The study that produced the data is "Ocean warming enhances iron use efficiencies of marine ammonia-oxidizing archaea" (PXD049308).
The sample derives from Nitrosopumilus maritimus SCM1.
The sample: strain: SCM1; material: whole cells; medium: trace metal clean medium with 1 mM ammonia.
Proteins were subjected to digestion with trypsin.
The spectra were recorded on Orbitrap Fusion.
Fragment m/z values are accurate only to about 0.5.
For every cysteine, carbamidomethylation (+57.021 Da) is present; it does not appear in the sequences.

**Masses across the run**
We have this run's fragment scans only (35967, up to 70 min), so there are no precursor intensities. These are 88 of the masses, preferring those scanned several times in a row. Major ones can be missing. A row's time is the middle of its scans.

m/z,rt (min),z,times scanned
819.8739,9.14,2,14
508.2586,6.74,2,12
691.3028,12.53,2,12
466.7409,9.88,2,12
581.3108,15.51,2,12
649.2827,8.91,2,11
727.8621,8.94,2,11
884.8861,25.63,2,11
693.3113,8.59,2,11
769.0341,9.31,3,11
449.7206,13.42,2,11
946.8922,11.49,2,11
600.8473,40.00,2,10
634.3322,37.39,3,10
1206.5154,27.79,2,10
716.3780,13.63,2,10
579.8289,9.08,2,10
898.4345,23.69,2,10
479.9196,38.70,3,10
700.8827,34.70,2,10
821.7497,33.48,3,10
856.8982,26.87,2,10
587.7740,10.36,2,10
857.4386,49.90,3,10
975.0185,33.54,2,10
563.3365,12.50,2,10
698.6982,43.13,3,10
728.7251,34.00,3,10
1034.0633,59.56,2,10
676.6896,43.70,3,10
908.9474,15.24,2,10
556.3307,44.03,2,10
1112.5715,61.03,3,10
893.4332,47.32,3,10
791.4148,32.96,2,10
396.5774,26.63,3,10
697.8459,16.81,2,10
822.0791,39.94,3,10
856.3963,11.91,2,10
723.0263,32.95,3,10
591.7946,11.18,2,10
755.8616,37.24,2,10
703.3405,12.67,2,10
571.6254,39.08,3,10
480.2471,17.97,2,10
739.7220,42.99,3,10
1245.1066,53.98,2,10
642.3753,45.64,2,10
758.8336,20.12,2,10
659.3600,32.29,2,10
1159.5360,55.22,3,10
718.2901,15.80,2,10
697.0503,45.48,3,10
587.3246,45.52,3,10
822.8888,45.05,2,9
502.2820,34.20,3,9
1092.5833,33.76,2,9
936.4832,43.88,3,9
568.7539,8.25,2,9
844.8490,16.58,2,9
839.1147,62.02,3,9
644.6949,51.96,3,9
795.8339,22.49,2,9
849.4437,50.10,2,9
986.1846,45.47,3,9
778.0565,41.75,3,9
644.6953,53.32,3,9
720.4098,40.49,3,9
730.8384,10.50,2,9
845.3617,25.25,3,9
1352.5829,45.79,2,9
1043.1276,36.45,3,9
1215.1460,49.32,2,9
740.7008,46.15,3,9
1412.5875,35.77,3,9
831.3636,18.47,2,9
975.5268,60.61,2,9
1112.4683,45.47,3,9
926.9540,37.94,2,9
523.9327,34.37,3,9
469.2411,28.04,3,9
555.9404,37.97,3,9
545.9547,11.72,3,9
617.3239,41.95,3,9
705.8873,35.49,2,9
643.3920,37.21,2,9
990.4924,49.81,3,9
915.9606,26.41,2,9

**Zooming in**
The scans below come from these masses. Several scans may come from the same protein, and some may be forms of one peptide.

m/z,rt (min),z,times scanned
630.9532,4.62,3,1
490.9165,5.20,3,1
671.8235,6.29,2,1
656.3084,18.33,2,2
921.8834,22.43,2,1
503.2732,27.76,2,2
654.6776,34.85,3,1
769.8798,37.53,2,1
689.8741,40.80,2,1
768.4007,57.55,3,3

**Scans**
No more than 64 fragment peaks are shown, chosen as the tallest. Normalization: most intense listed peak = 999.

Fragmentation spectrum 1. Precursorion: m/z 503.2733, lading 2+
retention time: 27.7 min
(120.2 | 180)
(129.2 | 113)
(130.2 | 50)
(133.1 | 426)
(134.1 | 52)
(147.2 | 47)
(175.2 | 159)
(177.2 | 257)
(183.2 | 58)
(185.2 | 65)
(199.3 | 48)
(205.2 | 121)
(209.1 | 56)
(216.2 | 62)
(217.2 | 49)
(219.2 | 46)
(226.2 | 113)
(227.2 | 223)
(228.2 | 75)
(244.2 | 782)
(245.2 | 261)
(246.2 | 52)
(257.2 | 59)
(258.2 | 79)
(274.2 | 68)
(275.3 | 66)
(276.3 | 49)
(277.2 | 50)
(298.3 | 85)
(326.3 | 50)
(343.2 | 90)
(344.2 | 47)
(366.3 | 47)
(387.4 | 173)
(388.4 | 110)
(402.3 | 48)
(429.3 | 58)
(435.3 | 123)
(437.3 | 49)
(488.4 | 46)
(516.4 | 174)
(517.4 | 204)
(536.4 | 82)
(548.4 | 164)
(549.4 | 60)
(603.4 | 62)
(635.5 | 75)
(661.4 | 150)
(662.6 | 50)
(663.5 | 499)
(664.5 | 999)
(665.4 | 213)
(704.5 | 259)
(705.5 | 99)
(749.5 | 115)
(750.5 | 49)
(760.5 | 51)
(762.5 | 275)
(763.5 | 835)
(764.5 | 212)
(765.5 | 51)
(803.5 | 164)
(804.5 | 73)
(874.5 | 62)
Interpreted peaks:
175.2 → y1
274.2 → y2
387.4 → y3
516.4 → y4
663.5 → y5
762.5 → y6
244.2 → b2
343.2 → b3
257.2 → y2-NH3
226.2 → b2-H2O
227.2 → b2-NH3
326.3 → b3-NH3
216.2 → a2
704.5 → a6
803.5 → a7
120.2 → imm F
Match: DQVFELVR, almost certain

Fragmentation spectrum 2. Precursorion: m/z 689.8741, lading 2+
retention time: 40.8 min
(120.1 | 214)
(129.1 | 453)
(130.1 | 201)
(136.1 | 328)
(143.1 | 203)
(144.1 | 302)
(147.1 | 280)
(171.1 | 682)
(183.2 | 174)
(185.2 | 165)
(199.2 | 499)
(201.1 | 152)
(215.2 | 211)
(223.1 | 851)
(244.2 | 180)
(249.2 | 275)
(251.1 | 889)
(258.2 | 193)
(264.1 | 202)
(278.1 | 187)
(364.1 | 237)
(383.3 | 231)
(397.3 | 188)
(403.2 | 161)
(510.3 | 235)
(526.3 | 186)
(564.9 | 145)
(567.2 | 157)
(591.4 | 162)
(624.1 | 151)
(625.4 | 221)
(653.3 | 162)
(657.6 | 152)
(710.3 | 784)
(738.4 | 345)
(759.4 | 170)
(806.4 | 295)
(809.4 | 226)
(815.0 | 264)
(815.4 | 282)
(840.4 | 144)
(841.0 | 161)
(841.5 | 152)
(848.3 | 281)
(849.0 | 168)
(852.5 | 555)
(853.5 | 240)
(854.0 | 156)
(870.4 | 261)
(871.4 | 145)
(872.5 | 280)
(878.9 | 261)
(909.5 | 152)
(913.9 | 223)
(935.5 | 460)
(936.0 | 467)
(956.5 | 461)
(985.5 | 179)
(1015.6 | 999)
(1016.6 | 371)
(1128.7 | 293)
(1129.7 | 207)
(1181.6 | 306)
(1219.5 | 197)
Interpreted peaks:
147.1 → y1
397.3 → y3
526.3 → y4
625.4 → y5
738.4 → y6
852.5 → y7
1015.6 → y8
1128.7 → y9
564.9 → y9 2+
251.1 → b2
364.1 → b3
129.1 → y1-H2O
223.1 → a2
136.1 → imm Y
1016.6 → y8 iso1
1129.7 → y9 iso1
Match: SYIYNLVEHLK, almost certain

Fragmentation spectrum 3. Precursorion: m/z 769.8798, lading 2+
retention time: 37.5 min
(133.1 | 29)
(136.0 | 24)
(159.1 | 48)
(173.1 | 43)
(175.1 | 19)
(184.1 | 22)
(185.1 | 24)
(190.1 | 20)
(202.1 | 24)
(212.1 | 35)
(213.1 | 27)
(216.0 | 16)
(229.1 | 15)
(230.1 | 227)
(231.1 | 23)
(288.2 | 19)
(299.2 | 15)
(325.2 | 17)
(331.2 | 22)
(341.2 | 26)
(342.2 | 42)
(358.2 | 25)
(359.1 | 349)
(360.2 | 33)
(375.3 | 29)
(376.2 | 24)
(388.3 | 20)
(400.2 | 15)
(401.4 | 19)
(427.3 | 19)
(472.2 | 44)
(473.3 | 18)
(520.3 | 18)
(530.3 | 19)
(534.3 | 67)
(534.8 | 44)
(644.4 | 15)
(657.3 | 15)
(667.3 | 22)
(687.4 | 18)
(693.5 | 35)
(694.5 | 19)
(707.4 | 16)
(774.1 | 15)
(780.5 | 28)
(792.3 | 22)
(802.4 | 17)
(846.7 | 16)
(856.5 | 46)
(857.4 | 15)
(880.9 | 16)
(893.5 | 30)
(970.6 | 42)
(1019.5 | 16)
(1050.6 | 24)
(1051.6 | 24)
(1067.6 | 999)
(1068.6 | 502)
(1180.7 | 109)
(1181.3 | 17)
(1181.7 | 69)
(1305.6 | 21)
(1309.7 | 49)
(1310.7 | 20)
Interpreted peaks:
288.2 → y2
401.4 → y3
530.3 → y4
693.5 → y5
856.5 → y6
970.6 → y7
1067.6 → y8
534.3 → y8 2+
1180.7 → y9
1309.7 → y10
230.1 → b2
359.1 → b3
472.2 → b4
1050.6 → y8-NH3
212.1 → b2-H2O
341.2 → b3-H2O
342.2 → b3-NH3
202.1 → a2
331.2 → a3
136.0 → imm Y
360.2 → b3 iso1
473.3 → b4 iso1
694.5 → y5 iso1
857.4 → y6 iso1
1068.6 → y8 iso1
1310.7 → y10 iso1
Match: NDELPNYYEILR, almost certain

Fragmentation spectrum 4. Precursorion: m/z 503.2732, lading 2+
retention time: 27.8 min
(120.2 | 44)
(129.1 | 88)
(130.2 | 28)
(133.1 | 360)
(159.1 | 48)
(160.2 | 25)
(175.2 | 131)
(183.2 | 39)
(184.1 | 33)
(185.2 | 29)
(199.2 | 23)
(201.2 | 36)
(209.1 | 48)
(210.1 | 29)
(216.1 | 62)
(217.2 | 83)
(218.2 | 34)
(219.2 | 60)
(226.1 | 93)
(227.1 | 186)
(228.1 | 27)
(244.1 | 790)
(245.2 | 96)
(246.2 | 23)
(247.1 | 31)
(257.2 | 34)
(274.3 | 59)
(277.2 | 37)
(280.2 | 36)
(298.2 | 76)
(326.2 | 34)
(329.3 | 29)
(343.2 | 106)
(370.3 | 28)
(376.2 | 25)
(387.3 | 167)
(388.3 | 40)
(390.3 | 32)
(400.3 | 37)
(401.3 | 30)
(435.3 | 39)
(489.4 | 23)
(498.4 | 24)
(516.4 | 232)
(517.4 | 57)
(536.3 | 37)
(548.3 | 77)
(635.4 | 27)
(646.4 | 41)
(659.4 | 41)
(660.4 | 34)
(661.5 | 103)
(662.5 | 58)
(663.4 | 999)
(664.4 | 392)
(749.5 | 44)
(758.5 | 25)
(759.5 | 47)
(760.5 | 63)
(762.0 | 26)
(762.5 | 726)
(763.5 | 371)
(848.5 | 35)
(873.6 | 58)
Same precursor as scan 1 and at about the same time. Shared peaks include that scan's b2, b3, y1, y2, y3, y4, y5 and y6.
Interpreted peaks:
175.2 → y1
274.3 → y2
387.3 → y3
516.4 → y4
663.4 → y5
762.5 → y6
244.1 → b2
343.2 → b3
257.2 → y2-NH3
370.3 → y3-NH3
498.4 → y4-H2O
646.4 → y5-NH3
873.6 → y7-NH3
226.1 → b2-H2O
227.1 → b2-NH3
326.2 → b3-NH3
216.1 → a2
120.2 → imm F
388.3 → y3 iso1
517.4 → y4 iso1
664.4 → y5 iso1
763.5 → y6 iso1
Match: DQVFELVR, almost certain

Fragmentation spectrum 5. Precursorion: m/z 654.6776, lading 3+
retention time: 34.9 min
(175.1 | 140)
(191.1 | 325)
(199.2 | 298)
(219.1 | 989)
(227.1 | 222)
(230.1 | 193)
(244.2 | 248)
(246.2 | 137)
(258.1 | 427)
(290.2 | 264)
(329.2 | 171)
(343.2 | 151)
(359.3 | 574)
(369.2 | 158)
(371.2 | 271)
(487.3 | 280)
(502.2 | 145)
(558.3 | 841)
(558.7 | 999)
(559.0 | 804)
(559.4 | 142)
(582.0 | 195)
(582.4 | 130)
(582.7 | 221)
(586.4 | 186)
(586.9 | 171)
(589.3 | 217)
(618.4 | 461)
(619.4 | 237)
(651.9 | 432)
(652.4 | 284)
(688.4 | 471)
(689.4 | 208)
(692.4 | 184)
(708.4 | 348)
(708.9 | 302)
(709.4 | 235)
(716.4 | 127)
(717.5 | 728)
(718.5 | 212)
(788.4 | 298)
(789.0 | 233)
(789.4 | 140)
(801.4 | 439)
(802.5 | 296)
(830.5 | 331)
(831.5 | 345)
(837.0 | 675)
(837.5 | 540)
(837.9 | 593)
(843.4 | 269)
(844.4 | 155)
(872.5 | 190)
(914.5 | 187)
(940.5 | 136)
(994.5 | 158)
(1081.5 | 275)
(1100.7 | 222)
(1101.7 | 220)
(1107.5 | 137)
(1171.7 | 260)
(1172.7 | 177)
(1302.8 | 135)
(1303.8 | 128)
Interpreted peaks:
175.1 → y1
359.3 → y3
487.3 → y4
618.4 → y5
717.5 → y6
830.5 → y7
1100.7 → y10
1171.7 → y11
586.4 → y11 2+
1302.8 → y12
651.9 → y12 2+
708.4 → y13 2+
788.4 → y14 2+
837.0 → y15 2+
558.7 → y15 3+
872.5 → y16 2+
582.4 → y16 3+
219.1 → b2
290.2 → b3
369.2 → b4-H2O
191.1 → a2
244.2 → y2-H2O or y4 2+
619.4 → y5 iso1
718.5 → y6 iso1
1172.7 → y11 iso1
1303.8 → y12 iso1
Match: FAAPCLMAGNVIVMKPSR, almost certain

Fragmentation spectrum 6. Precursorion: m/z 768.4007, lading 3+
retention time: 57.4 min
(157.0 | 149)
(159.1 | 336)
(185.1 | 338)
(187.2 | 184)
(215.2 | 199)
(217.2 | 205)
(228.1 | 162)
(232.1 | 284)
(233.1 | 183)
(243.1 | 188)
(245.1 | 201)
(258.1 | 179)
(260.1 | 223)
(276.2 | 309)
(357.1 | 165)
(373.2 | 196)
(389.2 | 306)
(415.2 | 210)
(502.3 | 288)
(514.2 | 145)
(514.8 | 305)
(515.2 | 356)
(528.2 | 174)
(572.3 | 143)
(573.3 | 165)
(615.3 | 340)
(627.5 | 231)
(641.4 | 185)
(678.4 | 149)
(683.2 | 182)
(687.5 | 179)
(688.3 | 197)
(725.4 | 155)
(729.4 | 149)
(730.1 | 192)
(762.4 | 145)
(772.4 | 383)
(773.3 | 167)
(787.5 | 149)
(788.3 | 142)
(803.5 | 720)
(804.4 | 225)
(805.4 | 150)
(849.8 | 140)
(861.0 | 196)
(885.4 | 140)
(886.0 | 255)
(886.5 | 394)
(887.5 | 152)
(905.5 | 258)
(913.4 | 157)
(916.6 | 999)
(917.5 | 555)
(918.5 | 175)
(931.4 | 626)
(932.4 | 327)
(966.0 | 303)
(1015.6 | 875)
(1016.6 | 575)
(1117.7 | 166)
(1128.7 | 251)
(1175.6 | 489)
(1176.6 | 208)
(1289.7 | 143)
Interpreted peaks:
276.2 → y2
389.2 → y3
573.3 → y5
688.3 → y6
803.5 → y7
916.6 → y8
1015.6 → y9
1128.7 → y10
966.0 → y18 2+
260.1 → b2
373.2 → b3
615.3 → b5
729.4 → b7
931.4 → b9
515.2 → b10 2+
1175.6 → b11
913.4 → b9-H2O
232.1 → a2
502.3 → b4 or y4
762.4 → p-H2O 3+
804.4 → y7 iso1
917.5 → y8 iso1
932.4 → b9 iso1
1016.6 → y9 iso1
1176.6 → b11 iso1
Match: CVLELGGSDPFIVLDDAIIEK, almost certain

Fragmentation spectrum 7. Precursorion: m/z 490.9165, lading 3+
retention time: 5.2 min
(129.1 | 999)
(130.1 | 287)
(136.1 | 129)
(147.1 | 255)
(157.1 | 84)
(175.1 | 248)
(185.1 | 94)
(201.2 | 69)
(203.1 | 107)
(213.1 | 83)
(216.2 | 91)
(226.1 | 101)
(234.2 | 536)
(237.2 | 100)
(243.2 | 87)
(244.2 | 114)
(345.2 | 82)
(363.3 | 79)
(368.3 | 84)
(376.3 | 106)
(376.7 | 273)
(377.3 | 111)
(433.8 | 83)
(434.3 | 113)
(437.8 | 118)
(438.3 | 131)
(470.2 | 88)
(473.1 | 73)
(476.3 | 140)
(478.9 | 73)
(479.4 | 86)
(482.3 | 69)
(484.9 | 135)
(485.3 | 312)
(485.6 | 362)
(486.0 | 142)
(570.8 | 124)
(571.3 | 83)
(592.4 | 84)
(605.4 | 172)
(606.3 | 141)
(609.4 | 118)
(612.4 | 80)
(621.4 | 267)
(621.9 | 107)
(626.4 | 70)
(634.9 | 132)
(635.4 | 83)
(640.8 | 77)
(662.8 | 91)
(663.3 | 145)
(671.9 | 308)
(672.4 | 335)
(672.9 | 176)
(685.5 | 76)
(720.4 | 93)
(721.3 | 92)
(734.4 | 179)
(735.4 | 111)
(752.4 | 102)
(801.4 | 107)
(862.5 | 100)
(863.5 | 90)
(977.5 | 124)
Interpreted peaks:
147.1 → y1
234.2 → y2
363.3 → y3
476.3 → y4
605.4 → y5
734.4 → y6
862.5 → y7
977.5 → y8
570.8 → y9 2+
621.4 → y10 2+
671.9 → y11 2+
609.4 → b5
433.8 → b7 2+
129.1 → y1-H2O
216.2 → y2-H2O
345.2 → y3-H2O
612.4 → y10-H2O 2+
213.1 → b2-NH3
662.8 → b11 2+ or y11-H2O 2+
485.3 → p-H2O 3+
136.1 → imm Y
735.4 → y6 iso1
Match: KTTYDKEELESK, almost certain

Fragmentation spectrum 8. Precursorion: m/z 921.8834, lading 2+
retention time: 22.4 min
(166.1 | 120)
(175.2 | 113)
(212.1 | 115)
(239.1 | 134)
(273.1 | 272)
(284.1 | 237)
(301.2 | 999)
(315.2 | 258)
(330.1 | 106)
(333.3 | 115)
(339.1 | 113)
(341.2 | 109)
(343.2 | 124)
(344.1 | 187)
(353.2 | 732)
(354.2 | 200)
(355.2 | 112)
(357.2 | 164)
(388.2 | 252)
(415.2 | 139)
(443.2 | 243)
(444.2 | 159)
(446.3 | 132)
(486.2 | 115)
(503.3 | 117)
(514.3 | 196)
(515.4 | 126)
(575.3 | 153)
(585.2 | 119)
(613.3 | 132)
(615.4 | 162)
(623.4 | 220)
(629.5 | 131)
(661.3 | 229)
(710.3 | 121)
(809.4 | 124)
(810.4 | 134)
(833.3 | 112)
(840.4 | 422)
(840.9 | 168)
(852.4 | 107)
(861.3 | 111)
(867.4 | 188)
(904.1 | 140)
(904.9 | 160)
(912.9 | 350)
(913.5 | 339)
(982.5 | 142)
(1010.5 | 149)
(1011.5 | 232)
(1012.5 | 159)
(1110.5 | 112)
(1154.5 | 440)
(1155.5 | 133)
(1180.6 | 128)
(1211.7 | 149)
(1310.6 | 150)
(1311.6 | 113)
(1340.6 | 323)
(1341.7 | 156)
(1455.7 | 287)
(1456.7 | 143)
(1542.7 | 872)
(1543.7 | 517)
Interpreted peaks:
175.2 → y1
333.3 → y3
446.3 → y4
575.3 → y5
867.4 → y7
982.5 → y8
1154.5 → y10
1340.6 → y11
1455.7 → y12
1542.7 → y13
840.4 → y14 2+
301.2 → b2
388.2 → b3
503.3 → b4
861.3 → b7
315.2 → y3-H2O
273.1 → a2
661.3 → a5
912.9 → p-H2O 2+
1155.5 → y10 iso1
1341.7 → y11 iso1
1456.7 → y12 iso1
1543.7 → y13 iso1
Match: YHSDWGDDYEEIGTR, almost certain

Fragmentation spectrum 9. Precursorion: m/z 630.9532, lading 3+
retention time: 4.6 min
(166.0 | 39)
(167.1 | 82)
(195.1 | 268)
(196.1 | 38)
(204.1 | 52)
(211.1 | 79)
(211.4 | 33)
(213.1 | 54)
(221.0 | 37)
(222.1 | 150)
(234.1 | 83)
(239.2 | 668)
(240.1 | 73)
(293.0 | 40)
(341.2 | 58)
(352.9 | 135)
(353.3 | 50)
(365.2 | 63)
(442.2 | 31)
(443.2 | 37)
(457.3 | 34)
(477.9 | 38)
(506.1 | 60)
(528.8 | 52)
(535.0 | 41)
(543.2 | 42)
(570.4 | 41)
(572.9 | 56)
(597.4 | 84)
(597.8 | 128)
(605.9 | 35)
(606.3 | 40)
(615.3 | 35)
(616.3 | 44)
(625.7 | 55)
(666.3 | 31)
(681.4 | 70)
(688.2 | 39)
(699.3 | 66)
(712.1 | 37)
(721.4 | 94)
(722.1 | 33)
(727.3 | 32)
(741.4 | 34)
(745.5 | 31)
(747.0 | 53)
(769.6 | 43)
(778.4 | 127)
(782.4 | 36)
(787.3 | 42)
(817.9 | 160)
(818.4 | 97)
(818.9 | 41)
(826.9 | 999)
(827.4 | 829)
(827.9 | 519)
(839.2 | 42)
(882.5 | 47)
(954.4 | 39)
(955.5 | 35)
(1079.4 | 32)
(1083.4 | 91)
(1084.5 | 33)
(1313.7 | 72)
Interpreted peaks:
234.1 → y2
365.2 → y3
954.4 → y8
477.9 → y8 2+
1083.4 → y9
778.4 → y13 2+
826.9 → y14 2+
239.2 → b2
570.4 → b10 2+
699.3 → b12 2+
817.9 → y14-H2O 2+
221.0 → b2-H2O
222.1 → b2-NH3
211.1 → a2
597.4 → y10-H2O 2+ or y15 3+
1084.5 → y9 iso1
Match: THPDKTKEDSEEEMSK, almost certain

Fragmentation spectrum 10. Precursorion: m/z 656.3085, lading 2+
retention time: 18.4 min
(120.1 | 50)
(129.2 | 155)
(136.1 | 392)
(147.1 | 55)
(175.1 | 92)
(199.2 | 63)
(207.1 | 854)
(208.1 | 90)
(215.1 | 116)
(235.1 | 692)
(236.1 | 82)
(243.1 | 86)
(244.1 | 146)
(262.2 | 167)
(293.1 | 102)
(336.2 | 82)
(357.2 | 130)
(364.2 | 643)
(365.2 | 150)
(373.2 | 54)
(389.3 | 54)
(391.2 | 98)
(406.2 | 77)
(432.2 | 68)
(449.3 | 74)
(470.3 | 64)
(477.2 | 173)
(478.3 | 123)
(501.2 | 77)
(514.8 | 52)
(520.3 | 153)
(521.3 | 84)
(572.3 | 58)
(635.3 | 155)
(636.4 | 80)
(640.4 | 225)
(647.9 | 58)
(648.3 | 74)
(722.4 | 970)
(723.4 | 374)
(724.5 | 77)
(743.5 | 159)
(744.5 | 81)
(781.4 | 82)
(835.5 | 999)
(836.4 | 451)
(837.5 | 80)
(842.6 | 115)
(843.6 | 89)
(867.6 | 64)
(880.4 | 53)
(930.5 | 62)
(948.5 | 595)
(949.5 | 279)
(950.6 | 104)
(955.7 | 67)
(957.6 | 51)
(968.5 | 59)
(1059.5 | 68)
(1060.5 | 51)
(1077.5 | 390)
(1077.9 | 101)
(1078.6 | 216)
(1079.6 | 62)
Interpreted peaks:
175.1 → y1
262.2 → y2
391.2 → y3
520.3 → y4
635.3 → y5
722.4 → y6
835.5 → y7
948.5 → y8
1077.5 → y9
235.1 → b2
364.2 → b3
477.2 → b4
244.1 → y2-H2O
373.2 → y3-H2O
930.5 → y8-H2O
1059.5 → y9-H2O
572.3 → b5-H2O
207.1 → a2
336.2 → a3
449.3 → a4
136.1 → imm Y
365.2 → b3 iso1
636.4 → y5 iso1
723.4 → y6 iso1
836.4 → y7 iso1
949.5 → y8 iso1
Match: AYEILSDEESR, almost certain

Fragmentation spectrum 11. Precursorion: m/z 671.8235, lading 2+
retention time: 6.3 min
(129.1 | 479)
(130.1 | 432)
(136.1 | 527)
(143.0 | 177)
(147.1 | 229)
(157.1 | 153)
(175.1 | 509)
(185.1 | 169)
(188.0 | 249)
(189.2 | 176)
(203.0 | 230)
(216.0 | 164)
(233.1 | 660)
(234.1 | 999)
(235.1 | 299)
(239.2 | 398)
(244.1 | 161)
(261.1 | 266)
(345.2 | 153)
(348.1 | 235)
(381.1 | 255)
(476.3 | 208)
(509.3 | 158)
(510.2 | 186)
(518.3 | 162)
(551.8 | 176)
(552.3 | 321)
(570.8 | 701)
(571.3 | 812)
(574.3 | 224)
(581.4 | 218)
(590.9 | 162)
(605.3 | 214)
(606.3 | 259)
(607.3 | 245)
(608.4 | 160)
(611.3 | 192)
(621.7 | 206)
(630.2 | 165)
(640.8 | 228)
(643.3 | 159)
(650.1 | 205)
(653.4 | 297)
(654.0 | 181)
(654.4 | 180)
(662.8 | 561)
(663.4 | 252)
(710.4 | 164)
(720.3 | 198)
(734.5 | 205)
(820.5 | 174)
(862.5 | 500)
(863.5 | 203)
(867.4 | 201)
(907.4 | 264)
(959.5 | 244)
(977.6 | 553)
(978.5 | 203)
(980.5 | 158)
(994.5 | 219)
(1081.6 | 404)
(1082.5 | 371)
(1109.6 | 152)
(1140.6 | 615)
Compared with scan 7, this peptide measures about 128.10 Da lighter. Recurring here: scan 7's y1, y2, y4, y5, y6, y7, y8 and y9 2+.
Interpreted peaks:
147.1 → y1
234.1 → y2
476.3 → y4
605.3 → y5
734.5 → y6
862.5 → y7
977.6 → y8
1140.6 → y9
570.8 → y9 2+
203.0 → b2
867.4 → b7
980.5 → b8
1109.6 → b9
129.1 → y1-H2O
345.2 → y3-H2O
959.5 → y8-H2O
185.1 → b2-H2O
348.1 → b3-H2O
720.3 → b6-H2O
175.1 → a2
662.8 → p-H2O 2+
136.1 → imm Y
863.5 → y7 iso1
978.5 → y8 iso1
Match: TTYDKEELESK, almost certain

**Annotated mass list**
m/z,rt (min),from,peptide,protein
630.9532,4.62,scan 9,THPDKTKEDSEEEMSK,Heat shock protein DnaJ domain protein (A9A4E4)
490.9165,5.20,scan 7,KTTYDKEELESK,Heat shock protein DnaJ domain protein (A9A4E4)
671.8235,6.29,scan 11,TTYDKEELESK,Heat shock protein DnaJ domain protein (A9A4E4)
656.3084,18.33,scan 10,AYEILSDEESR,Heat shock protein DnaJ domain protein (A9A4E4)
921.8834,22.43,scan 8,YHSDWGDDYEEIGTR,Heat shock protein DnaJ domain protein (A9A4E4)
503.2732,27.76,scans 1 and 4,DQVFELVR,Aldehyde dehydrogenase (A9A626)
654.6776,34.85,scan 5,FAAPCLMAGNVIVMKPSR,Aldehyde dehydrogenase (A9A626)
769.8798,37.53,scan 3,NDELPNYYEILR,Heat shock protein DnaJ domain protein (A9A4E4)
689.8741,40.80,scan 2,SYIYNLVEHLK,Aldehyde dehydrogenase (A9A626)
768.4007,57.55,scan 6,CVLELGGSDPFIVLDDAIIEK,Aldehyde dehydrogenase (A9A626)

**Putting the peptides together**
- Scans 1, 2, 4, 5 and 6: 4 peptides of Aldehyde dehydrogenase (Nmar_1608, A9A626). These scans cover residues 4-11, 29-39, 120-137 and 204-224 of its 443 residues.
- Scans 3, 7, 8, 9, 10 and 11: 6 peptides of Heat shock protein DnaJ domain protein (Nmar_0737, A9A4E4). These scans cover residues 64-75, 83-97, 112-123, 144-159 and 163-173 of its 182 residues.